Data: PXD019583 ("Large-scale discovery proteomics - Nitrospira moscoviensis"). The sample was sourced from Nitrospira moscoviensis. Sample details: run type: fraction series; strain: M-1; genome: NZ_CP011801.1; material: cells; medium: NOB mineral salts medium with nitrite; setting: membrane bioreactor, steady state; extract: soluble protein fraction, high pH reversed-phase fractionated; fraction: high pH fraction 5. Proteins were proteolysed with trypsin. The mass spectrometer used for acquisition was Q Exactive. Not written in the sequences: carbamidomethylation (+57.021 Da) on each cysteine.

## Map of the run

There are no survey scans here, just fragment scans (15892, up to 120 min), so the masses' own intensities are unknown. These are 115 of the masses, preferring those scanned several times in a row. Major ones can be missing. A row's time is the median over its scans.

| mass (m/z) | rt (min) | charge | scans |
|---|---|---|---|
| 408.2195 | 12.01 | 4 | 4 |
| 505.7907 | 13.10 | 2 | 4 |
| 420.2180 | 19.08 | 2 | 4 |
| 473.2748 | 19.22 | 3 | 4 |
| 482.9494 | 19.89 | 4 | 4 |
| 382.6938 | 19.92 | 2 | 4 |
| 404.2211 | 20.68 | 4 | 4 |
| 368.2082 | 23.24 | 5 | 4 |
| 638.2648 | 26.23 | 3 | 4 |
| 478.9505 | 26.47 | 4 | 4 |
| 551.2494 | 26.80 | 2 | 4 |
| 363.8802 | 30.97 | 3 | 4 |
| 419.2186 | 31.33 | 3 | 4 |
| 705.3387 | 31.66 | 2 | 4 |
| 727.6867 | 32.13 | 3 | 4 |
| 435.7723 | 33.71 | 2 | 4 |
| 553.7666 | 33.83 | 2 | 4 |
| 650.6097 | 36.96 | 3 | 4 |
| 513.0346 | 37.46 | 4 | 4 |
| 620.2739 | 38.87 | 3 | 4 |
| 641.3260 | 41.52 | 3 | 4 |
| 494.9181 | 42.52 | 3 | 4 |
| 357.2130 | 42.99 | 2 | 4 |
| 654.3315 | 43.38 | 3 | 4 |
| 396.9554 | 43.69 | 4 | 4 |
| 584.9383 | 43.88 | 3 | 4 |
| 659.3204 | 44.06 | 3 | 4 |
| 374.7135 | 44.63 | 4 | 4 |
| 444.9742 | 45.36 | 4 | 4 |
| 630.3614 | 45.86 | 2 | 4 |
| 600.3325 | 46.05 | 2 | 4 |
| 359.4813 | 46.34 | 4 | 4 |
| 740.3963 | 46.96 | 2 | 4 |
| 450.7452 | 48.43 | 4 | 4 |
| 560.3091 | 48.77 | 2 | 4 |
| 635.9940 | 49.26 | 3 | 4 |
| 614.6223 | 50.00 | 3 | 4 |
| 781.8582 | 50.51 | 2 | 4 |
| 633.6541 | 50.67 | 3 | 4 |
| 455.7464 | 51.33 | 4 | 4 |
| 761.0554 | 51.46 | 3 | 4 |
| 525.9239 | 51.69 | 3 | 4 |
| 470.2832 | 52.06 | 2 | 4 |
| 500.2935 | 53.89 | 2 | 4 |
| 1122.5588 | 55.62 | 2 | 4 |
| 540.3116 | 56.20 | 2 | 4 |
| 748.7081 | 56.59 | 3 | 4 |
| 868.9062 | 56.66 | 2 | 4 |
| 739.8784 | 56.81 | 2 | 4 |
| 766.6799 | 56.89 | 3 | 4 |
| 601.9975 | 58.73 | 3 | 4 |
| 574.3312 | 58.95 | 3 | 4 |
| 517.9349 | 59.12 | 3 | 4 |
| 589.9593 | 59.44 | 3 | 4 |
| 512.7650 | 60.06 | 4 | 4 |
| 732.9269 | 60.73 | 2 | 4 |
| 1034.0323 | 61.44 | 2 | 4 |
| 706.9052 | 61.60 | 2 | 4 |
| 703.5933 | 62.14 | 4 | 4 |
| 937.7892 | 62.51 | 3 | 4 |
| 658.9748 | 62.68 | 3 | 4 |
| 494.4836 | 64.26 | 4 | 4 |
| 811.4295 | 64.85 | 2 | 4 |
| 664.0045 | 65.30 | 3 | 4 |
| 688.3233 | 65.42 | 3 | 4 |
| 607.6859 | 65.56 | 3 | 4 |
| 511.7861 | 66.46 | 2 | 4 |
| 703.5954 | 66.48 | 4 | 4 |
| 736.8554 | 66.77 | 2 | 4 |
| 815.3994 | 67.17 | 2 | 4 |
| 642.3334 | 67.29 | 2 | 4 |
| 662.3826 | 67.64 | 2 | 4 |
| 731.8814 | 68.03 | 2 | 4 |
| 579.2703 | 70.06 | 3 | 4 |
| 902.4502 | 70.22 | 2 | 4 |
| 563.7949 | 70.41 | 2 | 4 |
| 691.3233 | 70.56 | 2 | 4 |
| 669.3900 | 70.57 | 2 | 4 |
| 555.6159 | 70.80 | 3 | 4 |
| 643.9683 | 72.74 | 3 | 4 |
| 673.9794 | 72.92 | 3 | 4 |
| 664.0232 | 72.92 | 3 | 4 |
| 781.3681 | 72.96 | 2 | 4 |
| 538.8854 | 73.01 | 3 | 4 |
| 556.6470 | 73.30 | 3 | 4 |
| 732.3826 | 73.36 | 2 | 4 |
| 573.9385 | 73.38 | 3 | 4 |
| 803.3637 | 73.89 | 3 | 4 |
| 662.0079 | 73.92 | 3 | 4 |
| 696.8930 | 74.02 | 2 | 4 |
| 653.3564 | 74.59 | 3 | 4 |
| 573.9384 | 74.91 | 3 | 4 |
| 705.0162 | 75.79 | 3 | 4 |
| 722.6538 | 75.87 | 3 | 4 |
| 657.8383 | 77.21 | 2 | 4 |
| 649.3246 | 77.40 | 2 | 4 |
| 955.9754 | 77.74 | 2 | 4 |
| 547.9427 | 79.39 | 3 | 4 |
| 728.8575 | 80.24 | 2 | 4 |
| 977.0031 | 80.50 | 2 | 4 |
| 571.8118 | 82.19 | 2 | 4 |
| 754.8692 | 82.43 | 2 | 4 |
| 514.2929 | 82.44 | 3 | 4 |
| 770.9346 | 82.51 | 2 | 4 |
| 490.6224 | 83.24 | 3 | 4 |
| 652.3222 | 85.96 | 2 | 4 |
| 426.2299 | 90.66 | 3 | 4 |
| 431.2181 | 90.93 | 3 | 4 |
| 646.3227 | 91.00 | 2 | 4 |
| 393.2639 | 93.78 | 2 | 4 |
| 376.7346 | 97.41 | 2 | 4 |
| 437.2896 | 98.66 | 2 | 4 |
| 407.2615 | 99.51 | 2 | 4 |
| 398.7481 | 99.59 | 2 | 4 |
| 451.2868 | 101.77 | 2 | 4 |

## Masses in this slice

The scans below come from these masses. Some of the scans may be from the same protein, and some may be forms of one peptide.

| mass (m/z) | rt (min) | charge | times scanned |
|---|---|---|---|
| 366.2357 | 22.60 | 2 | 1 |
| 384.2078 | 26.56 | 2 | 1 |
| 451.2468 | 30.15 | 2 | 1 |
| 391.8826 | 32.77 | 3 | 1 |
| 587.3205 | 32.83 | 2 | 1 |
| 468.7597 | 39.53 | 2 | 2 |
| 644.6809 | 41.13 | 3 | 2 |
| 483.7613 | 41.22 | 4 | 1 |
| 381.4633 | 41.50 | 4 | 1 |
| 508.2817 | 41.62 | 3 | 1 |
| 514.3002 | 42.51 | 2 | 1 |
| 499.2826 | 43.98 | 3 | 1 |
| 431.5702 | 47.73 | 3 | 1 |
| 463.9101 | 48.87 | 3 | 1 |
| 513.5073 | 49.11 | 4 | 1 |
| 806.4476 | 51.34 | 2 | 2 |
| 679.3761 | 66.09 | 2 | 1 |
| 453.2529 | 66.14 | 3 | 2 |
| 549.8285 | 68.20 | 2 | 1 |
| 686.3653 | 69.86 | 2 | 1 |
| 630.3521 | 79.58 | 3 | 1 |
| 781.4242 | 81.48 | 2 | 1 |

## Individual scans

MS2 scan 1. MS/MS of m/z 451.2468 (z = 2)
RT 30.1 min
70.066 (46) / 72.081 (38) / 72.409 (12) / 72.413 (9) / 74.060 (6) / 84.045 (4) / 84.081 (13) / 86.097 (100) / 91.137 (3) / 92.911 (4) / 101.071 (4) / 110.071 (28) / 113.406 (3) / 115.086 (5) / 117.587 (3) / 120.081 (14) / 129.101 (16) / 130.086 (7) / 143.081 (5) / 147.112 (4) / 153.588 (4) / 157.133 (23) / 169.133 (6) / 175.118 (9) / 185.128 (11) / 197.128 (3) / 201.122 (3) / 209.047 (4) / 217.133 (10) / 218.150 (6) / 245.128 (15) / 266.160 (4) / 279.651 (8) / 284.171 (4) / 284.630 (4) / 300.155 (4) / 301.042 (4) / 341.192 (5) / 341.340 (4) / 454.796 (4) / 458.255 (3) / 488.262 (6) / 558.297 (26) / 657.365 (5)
ID: FPVPAASGR
Match confidence: 30%
Annotation:
y1	175.118
y6	558.297
y6++	279.651
y7	657.365
b2	245.128
a2	217.133
imm P	70.066
imm V	72.081
imm F	120.081

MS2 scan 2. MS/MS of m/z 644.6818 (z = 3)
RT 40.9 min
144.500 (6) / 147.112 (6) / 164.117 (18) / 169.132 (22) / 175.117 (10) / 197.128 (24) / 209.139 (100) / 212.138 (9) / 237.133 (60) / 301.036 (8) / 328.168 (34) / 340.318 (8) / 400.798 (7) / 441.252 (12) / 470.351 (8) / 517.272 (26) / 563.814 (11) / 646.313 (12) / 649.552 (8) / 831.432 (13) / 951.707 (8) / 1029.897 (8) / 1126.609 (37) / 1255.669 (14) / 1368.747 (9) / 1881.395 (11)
ID: HVPVMIEPVVGKEPASSR
Match confidence: 90%
Annotation:
y1	175.117
y5	517.272
y6	646.313
y8	831.432
y11	1126.609
y11++	563.814
y12	1255.669
y13	1368.747
b2	237.133
a2	209.139
int VP-CO	169.132
int VP	197.128
int PVM	328.168
int PVMI	441.252

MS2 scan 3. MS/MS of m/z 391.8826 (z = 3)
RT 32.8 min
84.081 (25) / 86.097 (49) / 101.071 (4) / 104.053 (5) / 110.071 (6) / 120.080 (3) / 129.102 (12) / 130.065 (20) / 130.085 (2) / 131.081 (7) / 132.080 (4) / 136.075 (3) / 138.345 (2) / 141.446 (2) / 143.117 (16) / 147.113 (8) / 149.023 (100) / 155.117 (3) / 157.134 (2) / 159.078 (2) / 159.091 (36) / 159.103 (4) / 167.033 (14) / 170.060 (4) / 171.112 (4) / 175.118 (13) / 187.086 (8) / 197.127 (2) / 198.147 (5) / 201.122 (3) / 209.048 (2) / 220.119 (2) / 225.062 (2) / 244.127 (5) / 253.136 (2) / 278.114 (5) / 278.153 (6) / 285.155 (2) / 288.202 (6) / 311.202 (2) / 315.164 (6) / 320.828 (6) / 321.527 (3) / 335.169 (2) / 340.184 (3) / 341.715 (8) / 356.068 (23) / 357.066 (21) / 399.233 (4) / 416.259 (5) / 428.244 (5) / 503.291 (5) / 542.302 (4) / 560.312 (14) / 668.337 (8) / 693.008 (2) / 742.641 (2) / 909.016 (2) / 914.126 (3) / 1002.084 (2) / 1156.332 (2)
ID: KDIAWGSQIR
Match confidence: 99%
Annotation:
y1	175.118
y2	288.202
y3	416.259
y4	503.291
y5	560.312
b2	244.127
b4	428.244
y3-NH3	399.233
y5-H2O	542.302
b3-NH3	340.184
imm K-NH3	84.081
imm L/I	86.097
imm Q	101.071
imm W	159.091

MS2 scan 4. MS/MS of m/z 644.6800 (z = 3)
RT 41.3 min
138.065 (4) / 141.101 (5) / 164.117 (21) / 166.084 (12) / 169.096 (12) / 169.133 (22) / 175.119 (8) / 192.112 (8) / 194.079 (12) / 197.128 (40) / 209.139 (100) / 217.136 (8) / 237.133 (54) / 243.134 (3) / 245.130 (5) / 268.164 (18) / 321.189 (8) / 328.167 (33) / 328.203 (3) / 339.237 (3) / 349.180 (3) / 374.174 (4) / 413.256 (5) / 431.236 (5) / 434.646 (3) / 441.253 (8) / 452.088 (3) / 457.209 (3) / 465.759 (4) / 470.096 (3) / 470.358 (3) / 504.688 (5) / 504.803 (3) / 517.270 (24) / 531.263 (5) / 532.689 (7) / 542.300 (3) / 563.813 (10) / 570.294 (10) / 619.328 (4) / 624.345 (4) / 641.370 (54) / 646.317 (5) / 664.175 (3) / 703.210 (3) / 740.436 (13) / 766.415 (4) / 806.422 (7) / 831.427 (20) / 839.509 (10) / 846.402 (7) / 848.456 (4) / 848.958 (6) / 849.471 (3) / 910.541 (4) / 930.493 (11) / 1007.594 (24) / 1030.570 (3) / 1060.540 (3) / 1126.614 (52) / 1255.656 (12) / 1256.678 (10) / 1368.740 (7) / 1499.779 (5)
The same precursor as scan 2 and at about the same time. Recurring here: scan 2's y1, y5, y6, y8, y11, y11++, y12 and y13.
ID: HVPVMIEPVVGKEPASSR
Match confidence: 99%
Annotation:
y1	175.119
y3	349.180
y5	517.270
y6	646.317
y8	831.427
y9	930.493
y9++	465.759
y11	1126.614
y11++	563.813
y12	1255.656
y13	1368.740
y14	1499.779
y16++	848.456
b2	237.133
b7	806.422
y12-H2O++	619.328
b10-H2O++	542.300
a2	209.139
int PA-CO	141.101
int PA	169.096
int VP-CO	169.133
int VP	197.128
int MI-CO	217.136
int IE	243.134
int MI	245.130
int PVM	328.167
int MIE	374.174
int PVMI	441.253
int PVMIE	570.294
y16++ iso1	848.958

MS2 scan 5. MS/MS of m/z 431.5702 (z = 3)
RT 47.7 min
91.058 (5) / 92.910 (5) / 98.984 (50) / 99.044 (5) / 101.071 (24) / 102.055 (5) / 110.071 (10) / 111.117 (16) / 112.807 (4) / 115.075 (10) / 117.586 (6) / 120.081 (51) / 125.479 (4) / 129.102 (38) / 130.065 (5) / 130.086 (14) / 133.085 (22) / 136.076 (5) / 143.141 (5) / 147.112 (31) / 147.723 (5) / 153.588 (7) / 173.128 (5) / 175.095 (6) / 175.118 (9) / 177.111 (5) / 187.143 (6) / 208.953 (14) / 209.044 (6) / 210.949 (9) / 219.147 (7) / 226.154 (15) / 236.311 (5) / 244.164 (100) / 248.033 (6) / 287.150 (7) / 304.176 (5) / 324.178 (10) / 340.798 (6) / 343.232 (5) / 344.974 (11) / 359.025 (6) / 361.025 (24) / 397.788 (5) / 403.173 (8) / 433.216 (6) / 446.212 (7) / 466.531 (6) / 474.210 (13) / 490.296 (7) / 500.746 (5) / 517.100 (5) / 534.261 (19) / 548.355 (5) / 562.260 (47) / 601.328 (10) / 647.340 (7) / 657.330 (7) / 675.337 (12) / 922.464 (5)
ID: FREELQFVPK
Match confidence: 99%
Annotation:
y1	147.112
y2	244.164
y3	343.232
y4	490.296
b2	304.176
b3	433.216
b4	562.260
b5	675.337
y1-H2O	129.102
y1-NH3	130.086
y2-H2O	226.154
y5-NH3	601.328
b2-NH3	287.150
b5-H2O	657.330
a4	534.261
imm Q	101.071
imm E	102.055
imm F	120.081

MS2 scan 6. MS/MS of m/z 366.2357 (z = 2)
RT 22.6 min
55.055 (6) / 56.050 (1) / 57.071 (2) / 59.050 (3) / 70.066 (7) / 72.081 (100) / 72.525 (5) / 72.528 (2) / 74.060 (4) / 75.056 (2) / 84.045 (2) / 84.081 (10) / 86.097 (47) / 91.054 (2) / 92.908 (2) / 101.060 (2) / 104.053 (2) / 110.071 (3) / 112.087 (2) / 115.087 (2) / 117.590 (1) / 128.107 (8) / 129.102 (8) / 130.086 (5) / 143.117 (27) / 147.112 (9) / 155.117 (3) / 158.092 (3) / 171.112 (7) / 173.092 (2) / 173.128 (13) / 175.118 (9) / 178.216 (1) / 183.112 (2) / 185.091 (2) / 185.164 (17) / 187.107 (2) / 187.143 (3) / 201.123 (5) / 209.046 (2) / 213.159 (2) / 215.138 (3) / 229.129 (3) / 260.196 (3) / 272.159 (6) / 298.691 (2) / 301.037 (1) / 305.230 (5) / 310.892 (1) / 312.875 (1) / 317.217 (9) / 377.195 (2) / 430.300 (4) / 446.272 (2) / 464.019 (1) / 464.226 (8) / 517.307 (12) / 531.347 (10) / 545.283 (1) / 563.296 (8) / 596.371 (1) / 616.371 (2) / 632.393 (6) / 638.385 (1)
ID: VTTLGLK
Match confidence: 99%
Annotation:
y1	147.112
y2	260.196
y3	317.217
y4	430.300
y5	531.347
y6	632.393
b2	201.123
y1-H2O	129.102
y1-NH3	130.086
b2-H2O	183.112
a2	173.128
int LG-CO	143.117
int LG	171.112
int TL-CO	187.143
int TL	215.138
int TLG	272.159
imm V	72.081
imm T	74.060
imm K-NH3	84.081
imm L/I	86.097

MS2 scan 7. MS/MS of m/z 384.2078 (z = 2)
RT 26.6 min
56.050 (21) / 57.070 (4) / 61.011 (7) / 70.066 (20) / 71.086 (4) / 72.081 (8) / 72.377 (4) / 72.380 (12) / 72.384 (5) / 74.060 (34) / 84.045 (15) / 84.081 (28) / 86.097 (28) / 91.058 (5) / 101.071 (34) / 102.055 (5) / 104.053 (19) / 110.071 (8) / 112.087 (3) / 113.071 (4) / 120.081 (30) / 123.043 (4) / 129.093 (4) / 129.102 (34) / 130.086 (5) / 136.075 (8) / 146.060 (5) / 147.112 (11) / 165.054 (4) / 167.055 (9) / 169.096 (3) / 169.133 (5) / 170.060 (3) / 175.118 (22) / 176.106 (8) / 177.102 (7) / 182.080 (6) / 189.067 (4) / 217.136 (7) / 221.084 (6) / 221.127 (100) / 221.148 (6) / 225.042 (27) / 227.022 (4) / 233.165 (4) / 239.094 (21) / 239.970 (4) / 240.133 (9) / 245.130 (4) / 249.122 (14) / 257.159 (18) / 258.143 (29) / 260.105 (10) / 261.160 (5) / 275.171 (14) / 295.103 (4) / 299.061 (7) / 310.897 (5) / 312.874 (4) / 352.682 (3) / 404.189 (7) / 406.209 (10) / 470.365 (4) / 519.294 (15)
ID: not identified

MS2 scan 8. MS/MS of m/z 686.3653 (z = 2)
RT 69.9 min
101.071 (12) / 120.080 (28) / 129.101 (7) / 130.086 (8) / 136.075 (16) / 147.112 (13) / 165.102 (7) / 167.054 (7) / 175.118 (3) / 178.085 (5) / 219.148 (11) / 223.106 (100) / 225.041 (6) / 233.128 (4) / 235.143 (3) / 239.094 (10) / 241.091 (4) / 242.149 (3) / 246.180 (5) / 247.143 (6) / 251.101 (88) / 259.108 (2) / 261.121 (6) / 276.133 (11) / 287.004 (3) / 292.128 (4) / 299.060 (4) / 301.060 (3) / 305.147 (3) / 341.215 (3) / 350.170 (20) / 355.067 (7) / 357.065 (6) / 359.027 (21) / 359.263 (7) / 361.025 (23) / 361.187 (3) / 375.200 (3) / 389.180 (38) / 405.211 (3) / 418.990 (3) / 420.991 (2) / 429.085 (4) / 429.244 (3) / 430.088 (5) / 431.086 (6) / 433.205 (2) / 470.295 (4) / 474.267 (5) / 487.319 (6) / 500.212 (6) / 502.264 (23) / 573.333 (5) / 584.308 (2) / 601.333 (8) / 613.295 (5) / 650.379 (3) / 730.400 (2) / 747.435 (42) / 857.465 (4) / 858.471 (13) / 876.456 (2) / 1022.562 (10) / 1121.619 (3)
ID: SYVFQPYQLVK
Match confidence: 99%
Annotation:
y1	147.112
y2	246.180
y3	359.263
y4	487.319
y5	650.379
y6	747.435
y8	1022.562
y9	1121.619
b2	251.101
b3	350.170
y1-H2O	129.101
y1-NH3	130.086
y4-NH3	470.295
y7-NH3	858.471
a2	223.106
int VF-CO	219.148
int PY-CO	233.128
int QL	242.149
int VF	247.143
int PY	261.121
int FQ	276.133
int YQ	292.128
int QLV	341.215
int VFQ	375.200
int QPY	389.180
int YQL	405.211
int PYQL	502.264
int PYQLV	601.333
imm Q	101.071
imm F	120.080
imm Y	136.075

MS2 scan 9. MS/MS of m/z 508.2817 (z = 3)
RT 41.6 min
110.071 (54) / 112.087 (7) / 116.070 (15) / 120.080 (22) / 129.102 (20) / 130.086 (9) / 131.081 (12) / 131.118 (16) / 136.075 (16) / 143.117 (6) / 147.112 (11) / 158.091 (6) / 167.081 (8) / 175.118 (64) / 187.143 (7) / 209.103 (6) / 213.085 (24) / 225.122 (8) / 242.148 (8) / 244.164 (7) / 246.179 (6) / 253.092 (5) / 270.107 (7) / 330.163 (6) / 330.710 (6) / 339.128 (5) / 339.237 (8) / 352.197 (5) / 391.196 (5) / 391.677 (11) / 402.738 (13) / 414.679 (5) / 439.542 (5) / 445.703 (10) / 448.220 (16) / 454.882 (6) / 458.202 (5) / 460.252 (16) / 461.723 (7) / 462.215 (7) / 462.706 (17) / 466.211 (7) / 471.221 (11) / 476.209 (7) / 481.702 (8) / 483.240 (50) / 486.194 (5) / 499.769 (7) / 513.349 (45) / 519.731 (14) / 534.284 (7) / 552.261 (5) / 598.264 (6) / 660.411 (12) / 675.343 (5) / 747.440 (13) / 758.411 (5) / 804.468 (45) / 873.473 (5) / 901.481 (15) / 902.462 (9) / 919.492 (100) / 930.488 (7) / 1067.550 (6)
ID: LQTLHDVGLHYVK
Match confidence: 90%
Annotation:
y1	147.112
y2	246.179
y8	930.488
y9	1067.550
y9++	534.284
b2	242.148
y1-H2O	129.102
y1-NH3	130.086
b2-NH3	225.122
imm H	110.071
imm Y	136.075

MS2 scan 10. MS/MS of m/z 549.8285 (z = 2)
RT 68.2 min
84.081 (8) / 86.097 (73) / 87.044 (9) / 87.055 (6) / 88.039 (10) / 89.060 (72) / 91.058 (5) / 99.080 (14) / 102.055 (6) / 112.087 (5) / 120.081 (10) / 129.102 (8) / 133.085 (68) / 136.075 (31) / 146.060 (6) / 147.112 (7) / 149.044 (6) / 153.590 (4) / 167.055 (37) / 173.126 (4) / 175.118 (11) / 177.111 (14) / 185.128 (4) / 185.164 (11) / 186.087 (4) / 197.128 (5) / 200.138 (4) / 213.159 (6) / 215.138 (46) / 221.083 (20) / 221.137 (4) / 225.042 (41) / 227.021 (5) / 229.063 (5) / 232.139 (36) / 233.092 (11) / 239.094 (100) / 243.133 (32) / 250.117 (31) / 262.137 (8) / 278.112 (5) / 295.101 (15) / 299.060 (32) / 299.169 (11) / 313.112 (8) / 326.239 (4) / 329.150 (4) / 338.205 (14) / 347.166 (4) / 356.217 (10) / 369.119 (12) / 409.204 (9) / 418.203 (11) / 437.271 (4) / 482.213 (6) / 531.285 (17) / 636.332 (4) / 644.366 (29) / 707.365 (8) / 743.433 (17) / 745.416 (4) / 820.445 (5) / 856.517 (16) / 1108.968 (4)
ID: EILVLLADGR
Match confidence: 99%
Annotation:
y1	175.118
y2	232.139
y3	347.166
y4	418.203
y5	531.285
y6	644.366
y7	743.433
y8	856.517
b2	243.133
b3	356.217
y3-H2O	329.150
b3-H2O	338.205
b4-H2O	437.271
a1	102.055
a2	215.138
int ILV	326.239
imm L/I	86.097
imm D	88.039
imm R-NH3	112.087

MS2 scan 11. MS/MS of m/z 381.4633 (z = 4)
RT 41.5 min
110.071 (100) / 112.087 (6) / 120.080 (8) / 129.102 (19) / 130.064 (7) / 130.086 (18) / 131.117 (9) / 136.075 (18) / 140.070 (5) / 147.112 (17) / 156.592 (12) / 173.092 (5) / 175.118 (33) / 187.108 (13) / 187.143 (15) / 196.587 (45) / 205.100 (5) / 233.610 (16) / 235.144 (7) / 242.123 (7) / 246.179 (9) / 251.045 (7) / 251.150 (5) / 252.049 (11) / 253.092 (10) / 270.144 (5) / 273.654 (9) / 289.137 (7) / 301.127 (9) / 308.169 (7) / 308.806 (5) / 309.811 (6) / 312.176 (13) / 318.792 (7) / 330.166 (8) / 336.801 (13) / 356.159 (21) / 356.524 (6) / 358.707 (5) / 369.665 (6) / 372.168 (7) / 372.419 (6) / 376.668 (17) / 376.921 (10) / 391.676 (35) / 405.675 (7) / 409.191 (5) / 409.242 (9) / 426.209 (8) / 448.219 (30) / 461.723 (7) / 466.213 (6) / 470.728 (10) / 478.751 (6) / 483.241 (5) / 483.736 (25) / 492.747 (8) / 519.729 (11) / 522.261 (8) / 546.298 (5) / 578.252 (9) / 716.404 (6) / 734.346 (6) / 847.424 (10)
ID: LQTLHDVGLHYVK
Match confidence: 99%
Annotation:
y1	147.112
y2	246.179
y3	409.242
y4	546.298
y4++	273.654
y6	716.404
y6++	358.707
y9+++	356.524
y1-H2O	129.102
y1-NH3	130.086
b8-NH3	847.424
int GLH	308.169
imm H	110.071
imm Y	136.075

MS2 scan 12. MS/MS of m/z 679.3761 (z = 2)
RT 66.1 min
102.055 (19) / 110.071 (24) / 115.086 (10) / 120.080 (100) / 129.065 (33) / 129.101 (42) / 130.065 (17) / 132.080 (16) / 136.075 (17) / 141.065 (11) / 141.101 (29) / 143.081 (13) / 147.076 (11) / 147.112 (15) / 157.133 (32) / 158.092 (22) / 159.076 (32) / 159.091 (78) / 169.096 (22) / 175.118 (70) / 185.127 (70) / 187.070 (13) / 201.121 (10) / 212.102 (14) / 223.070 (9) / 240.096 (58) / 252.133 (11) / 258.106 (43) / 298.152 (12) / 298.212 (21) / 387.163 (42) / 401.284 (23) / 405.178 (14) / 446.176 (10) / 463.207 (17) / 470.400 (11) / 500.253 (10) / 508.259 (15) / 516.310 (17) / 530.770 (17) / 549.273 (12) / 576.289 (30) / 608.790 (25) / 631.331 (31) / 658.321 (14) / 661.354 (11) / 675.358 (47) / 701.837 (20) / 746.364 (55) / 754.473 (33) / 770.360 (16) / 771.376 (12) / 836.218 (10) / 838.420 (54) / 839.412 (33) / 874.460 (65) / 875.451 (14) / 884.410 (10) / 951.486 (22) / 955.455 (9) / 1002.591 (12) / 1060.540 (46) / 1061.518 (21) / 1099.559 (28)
ID: LALWKDDDILR
Match confidence: 99%
Annotation:
y1	175.118
y3	401.284
y4	516.310
y5	631.331
y6	746.364
y7	874.460
y8	1060.540
y8++	530.770
b2	185.127
b3	298.212
y1-NH3	158.092
a2	157.133
imm W	159.091
Probable second peptide in the scan: EQFLYVICQR (2+), giving b2 258.106, b3 405.178, y3 463.207, y4 576.289, y5 675.358, y6 838.420

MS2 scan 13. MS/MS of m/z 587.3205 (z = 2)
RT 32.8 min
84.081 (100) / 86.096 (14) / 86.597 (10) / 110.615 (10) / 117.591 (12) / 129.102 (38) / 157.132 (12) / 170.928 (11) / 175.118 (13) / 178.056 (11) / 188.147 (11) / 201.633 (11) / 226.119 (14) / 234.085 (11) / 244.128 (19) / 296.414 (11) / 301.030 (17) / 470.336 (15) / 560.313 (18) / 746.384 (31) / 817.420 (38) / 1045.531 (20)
Same neutral mass as scan 3, at another charge and at about the same time. Shared peaks include scan 3's b2, y1 and y5.
ID: KDIAWGSQIR
Match confidence: 99%
Annotation:
y1	175.118
y5	560.313
y6	746.384
y7	817.420
y9	1045.531
b2	244.128
b2-H2O	226.119
imm K-NH3	84.081
imm L/I	86.096

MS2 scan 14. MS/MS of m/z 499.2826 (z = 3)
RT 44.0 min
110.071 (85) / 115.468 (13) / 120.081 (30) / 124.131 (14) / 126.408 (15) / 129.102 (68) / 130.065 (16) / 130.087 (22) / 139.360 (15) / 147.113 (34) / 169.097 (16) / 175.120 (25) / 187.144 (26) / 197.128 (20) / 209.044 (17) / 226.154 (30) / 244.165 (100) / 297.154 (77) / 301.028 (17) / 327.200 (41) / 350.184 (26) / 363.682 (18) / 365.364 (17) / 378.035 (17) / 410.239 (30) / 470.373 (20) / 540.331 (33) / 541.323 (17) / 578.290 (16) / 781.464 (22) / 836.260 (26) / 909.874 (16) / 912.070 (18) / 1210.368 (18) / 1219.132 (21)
ID: no confident match

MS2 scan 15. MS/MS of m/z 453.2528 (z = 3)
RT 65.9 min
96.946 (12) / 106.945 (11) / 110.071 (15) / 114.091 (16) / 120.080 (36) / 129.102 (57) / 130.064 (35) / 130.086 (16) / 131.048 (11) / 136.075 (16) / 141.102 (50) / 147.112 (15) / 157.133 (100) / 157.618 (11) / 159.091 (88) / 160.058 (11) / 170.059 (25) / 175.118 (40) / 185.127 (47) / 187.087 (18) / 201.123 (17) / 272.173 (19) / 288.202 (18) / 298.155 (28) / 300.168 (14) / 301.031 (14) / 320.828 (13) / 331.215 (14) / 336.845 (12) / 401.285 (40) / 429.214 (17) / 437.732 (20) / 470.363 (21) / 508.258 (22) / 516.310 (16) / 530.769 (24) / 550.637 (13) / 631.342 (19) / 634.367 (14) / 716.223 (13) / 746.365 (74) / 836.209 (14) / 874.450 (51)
The same neutral mass as scan 12, at another charge and at about the same time. Recurring here: that scan's b2, y1, y3, y4, y5, y6, y7 and y8++.
ID: LALWKDDDILR
Match confidence: 99%
Annotation:
y1	175.118
y2	288.202
y3	401.285
y4	516.310
y5	631.342
y6	746.365
y7	874.450
y7++	437.732
y8++	530.769
b2	185.127
y7-NH3++	429.214
a2	157.133
int LW-CO	272.173
int LW	300.168
imm W	159.091

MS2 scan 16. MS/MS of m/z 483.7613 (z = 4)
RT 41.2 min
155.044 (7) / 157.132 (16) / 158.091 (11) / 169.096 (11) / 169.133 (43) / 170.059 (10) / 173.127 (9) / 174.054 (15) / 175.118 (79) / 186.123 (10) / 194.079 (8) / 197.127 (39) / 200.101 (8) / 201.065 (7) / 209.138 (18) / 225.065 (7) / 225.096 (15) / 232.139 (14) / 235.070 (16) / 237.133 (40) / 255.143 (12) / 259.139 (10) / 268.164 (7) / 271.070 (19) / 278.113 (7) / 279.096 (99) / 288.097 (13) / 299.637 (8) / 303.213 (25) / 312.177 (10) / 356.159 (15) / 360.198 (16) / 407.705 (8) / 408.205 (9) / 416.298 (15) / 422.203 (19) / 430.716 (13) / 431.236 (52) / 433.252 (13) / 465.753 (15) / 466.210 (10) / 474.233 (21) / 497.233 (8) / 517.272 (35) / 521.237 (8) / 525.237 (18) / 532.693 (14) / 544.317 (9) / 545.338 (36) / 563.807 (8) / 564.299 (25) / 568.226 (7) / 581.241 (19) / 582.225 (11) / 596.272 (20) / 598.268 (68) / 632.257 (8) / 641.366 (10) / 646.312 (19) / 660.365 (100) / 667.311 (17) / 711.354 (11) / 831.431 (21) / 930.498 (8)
Same neutral mass as scan 4, in a different charge state and at about the same time. Shared peaks include scan 4's b2, y1, y5, y6, y8, y9, y9++ and y11++.
ID: HVPVMIEPVVGKEPASSR
Match confidence: 99%
Annotation:
y1	175.118
y5	517.272
y5++	259.139
y6	646.312
y8	831.431
y9	930.498
y9++	465.753
y11++	563.807
b2	237.133
b4	433.252
b5	564.299
y1-NH3	158.091
y8-NH3++	407.705
a2	209.138

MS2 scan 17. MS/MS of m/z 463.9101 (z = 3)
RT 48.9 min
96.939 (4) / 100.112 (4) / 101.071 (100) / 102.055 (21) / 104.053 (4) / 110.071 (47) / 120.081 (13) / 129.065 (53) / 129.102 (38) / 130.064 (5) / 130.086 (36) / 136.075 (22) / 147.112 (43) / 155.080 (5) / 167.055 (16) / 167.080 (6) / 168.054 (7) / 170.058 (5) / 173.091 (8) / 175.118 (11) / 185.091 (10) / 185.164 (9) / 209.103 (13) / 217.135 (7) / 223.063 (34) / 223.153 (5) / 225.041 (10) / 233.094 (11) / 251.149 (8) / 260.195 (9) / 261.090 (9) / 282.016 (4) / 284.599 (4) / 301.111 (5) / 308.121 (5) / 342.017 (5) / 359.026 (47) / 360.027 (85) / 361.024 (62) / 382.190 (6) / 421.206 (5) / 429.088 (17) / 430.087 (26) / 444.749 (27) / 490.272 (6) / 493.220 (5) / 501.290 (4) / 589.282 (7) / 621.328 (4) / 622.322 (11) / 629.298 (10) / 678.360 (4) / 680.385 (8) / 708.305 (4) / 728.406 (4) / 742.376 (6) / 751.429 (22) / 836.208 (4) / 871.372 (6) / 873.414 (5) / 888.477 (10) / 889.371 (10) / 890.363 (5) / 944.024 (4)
ID: GAEMLHASGYLIK
Match confidence: 99%
Annotation:
y1	147.112
y2	260.195
y6	680.385
y7	751.429
y8	888.477
y8++	444.749
y9++	501.290
b2	129.065
y1-H2O	129.102
y1-NH3	130.086
y11-H2O++	622.322
a2	101.071
int SGY	308.121
int MLH	382.190
int SGYL	421.206
imm E	102.055
imm M	104.053
imm H	110.071
imm Y	136.075

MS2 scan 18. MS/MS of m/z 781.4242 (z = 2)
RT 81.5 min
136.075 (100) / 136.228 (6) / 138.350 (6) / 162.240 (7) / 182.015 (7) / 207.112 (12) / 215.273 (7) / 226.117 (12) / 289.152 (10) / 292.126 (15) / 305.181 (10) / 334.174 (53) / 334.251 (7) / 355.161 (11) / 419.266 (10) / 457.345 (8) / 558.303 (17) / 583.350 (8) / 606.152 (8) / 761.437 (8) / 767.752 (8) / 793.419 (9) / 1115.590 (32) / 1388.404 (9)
ID: IGYLPQELETITGK
Match confidence: 90%
Annotation:
y3	305.181
y7	761.437
y10	1115.590
y10++	558.303
b3	334.174
int PQ	226.117
int PQE	355.161
imm Y	136.075

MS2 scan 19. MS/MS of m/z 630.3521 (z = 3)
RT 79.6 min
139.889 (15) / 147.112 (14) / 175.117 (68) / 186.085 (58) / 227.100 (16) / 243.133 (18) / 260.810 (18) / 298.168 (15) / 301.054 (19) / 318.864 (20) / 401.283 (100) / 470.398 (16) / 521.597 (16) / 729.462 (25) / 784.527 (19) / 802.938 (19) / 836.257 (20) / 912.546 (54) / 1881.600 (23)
ID: ANVLLVDDHPLVLDSLR
Match confidence: 90%
Annotation:
y1	175.117
y8	912.546
y14++	802.938
b2	186.085

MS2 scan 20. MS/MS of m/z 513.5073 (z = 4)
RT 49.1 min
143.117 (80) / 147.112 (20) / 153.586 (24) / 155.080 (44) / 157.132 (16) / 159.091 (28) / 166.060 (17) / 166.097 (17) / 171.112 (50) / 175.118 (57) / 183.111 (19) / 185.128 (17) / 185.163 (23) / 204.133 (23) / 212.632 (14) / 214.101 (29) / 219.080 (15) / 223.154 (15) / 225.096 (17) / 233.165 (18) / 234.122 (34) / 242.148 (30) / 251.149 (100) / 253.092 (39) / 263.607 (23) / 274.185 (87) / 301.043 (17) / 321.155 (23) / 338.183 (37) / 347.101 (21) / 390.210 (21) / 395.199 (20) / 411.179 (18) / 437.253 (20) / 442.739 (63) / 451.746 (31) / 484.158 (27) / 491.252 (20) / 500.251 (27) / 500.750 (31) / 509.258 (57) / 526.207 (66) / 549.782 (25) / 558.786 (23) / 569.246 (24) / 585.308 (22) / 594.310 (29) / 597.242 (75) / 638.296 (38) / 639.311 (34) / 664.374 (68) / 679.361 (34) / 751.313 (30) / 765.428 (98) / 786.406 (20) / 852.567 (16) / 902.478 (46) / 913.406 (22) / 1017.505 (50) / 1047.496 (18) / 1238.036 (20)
ID: LHCDAPGLAVDHTNLVYR
Match confidence: 99%
Annotation:
y1	175.118
y2	338.183
y3	437.253
y5	664.374
y6	765.428
y7	902.478
y7++	451.746
y8	1017.505
y8++	509.258
y9++	558.786
y10++	594.310
y12++	679.361
b2	251.149
b3	411.179
b4	526.207
b4++	263.607
b5	597.242
b7	751.313
y2-NH3	321.155
y7-H2O++	442.739
y8-H2O++	500.251
y8-NH3++	500.750
y9-H2O++	549.782
y10-H2O++	585.308
a2	223.154
a5	569.246
int GL-CO	143.117
int PG	155.080
int LA-CO	157.132
int GL	171.112
int LA	185.128
int DH-CO	225.096
int GLA	242.148
int DH	253.092
int CDA	347.101
int HCDA	484.158

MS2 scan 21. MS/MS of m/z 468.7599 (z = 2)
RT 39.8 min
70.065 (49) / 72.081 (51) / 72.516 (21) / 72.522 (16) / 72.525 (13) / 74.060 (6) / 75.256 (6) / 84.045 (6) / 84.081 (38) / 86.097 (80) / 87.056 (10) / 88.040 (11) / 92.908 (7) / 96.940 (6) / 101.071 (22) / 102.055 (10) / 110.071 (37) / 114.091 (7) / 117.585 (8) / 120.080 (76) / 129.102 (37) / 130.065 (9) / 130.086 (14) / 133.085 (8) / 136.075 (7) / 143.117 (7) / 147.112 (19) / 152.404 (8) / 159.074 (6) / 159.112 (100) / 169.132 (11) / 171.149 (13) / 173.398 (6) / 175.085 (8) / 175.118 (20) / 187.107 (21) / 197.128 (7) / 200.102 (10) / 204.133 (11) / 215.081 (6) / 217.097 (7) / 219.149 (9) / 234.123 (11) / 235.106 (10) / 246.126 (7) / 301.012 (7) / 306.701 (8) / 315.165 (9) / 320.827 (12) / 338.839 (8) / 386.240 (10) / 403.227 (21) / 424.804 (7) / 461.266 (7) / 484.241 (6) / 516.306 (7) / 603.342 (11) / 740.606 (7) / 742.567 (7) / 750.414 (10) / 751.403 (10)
ID: SVFSIAQGK
Match confidence: 99%
Annotation:
y1	147.112
y2	204.133
y4	403.227
y5	516.306
y6	603.342
y7	750.414
b2	187.107
y1-H2O	129.102
y1-NH3	130.086
y3-NH3	315.165
a2	159.112
int AQ	200.102
int FS-H2O	217.097
int FS	235.106
imm V	72.081
imm Q-NH3	84.045
imm K-NH3	84.081
imm L/I	86.097
imm Q	101.071
imm F	120.080

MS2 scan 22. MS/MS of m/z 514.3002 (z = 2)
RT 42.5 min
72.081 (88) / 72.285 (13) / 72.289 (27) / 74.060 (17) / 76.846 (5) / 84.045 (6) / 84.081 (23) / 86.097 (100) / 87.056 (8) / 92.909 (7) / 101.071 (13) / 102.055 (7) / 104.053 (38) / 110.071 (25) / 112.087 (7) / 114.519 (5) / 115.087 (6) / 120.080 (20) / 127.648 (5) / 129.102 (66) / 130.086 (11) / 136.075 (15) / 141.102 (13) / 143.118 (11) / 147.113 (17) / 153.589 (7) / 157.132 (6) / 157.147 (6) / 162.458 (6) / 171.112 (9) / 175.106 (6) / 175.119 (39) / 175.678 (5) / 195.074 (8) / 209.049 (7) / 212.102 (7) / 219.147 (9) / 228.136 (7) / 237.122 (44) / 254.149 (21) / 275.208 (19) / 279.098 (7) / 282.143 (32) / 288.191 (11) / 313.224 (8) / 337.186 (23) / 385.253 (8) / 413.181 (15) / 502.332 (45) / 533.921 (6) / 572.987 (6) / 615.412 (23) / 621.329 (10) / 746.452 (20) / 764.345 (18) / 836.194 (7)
ID: [Gln->pyro-Glu]-QAVMLGGIKK
Match confidence: 99%
Annotation:
y1	147.113
y2	275.208
y5	502.332
y6	615.412
y7	746.452
b3	282.143
b4	413.181
y1-H2O	129.102
y1-NH3	130.086
a1	84.045
a3	254.149
int AV-CO	143.118
int AV	171.112
imm V	72.081
imm K-NH3	84.081
imm L/I	86.097
imm Q	101.071
imm M	104.053

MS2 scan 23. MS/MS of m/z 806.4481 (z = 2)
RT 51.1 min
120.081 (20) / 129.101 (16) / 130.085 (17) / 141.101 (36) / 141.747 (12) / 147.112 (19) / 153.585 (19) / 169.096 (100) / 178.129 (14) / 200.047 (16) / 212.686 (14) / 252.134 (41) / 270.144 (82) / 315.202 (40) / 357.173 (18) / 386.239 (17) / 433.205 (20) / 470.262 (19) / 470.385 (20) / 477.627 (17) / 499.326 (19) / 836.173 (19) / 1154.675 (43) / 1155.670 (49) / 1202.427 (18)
ID: TSPATPTTAVSVLAPAK
Match confidence: 90%
Annotation:
y1	147.112
y3	315.202
y4	386.239
y5	499.326
y12	1154.675
b4	357.173
y1-H2O	129.101
y1-NH3	130.085
int PAT-H2O	252.134
int PAT	270.144
int PTTAV	470.262
y12 iso1	1155.670

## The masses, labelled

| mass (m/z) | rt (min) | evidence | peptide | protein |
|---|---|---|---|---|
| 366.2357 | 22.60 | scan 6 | VTTLGLK | ribE |
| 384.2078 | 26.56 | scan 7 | unknown | - |
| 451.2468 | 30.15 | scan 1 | FPVPAASGR (only a guess) | Putative ABC-type transport system, ATPase component (A0A0K2GHL6), if the peptide is right |
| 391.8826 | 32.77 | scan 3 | KDIAWGSQIR | prfB |
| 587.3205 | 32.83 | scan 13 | KDIAWGSQIR | prfB |
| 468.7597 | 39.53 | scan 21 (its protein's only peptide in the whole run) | SVFSIAQGK | dnaC (rests on one peptide) |
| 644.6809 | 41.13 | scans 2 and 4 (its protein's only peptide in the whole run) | HVPVMIEPVVGKEPASSR | ABC-type transport system periplasmic binding protein (A0A0K2GAE3) (rests on one peptide) |
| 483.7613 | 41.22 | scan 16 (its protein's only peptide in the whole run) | HVPVMIEPVVGKEPASSR | ABC-type transport system periplasmic binding protein (A0A0K2GAE3) (rests on one peptide) |
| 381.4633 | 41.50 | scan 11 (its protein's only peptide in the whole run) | LQTLHDVGLHYVK | uvrA (rests on one peptide) |
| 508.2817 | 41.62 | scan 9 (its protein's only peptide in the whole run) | LQTLHDVGLHYVK | uvrA (rests on one peptide) |
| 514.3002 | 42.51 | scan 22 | [Gln->pyro-Glu]-QAVMLGGIKK | UDP-2,3-diacylglucosamine pyrophosphatase (A0A0K2GH48) |
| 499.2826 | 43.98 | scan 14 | unknown | - |
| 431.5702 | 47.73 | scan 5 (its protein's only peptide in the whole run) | FREELQFVPK | Putative TonB-dependent receptor (A0A0K2G7T3) (rests on one peptide) |
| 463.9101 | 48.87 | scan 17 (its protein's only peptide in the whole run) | GAEMLHASGYLIK | Response regulatory domain-containing protein (A0A0K2GDS0) (rests on one peptide) |
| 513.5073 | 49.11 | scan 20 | LHCDAPGLAVDHTNLVYR | ispE |
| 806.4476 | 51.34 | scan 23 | TSPATPTTAVSVLAPAK | ispE |
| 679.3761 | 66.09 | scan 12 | LALWKDDDILR | UDP-2,3-diacylglucosamine pyrophosphatase (A0A0K2GH48) |
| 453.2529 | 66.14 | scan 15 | LALWKDDDILR | UDP-2,3-diacylglucosamine pyrophosphatase (A0A0K2GH48) |
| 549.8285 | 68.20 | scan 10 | EILVLLADGR | Response regulator, LuxR family (A0A0K2GED7) |
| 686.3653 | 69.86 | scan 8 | SYVFQPYQLVK | prfB |
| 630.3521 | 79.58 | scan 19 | ANVLLVDDHPLVLDSLR | Response regulator, LuxR family (A0A0K2GED7) |
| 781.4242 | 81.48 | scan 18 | IGYLPQELETITGK | Putative ABC-type transport system, ATPase component (A0A0K2GHL6) |

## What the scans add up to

- Scans 3, 8 and 13: 2 peptides of Peptide chain release factor 2 (prfB, A0A0K2GCL6). These scans cover residues 311-331 of its 381 residues.
- Scans 10 and 19: 2 peptides of Response regulator, LuxR family (NITMOv2_2539, A0A0K2GED7). These scans cover residues 4-20 and 157-166 of its 213 residues.
- Scans 12, 15 and 22: 2 peptides of UDP-2,3-diacylglucosamine pyrophosphatase (NITMOv2_3535, A0A0K2GH48). These scans cover residues 77-86 and 106-116 of its 280 residues.
- Scans 20 and 23: 2 peptides of 4-diphosphocytidyl-2-C-methyl-D-erythritol kinase (ispE, A0A0K2G7X7). These scans cover residues 2-18 and 62-79 of its 303 residues.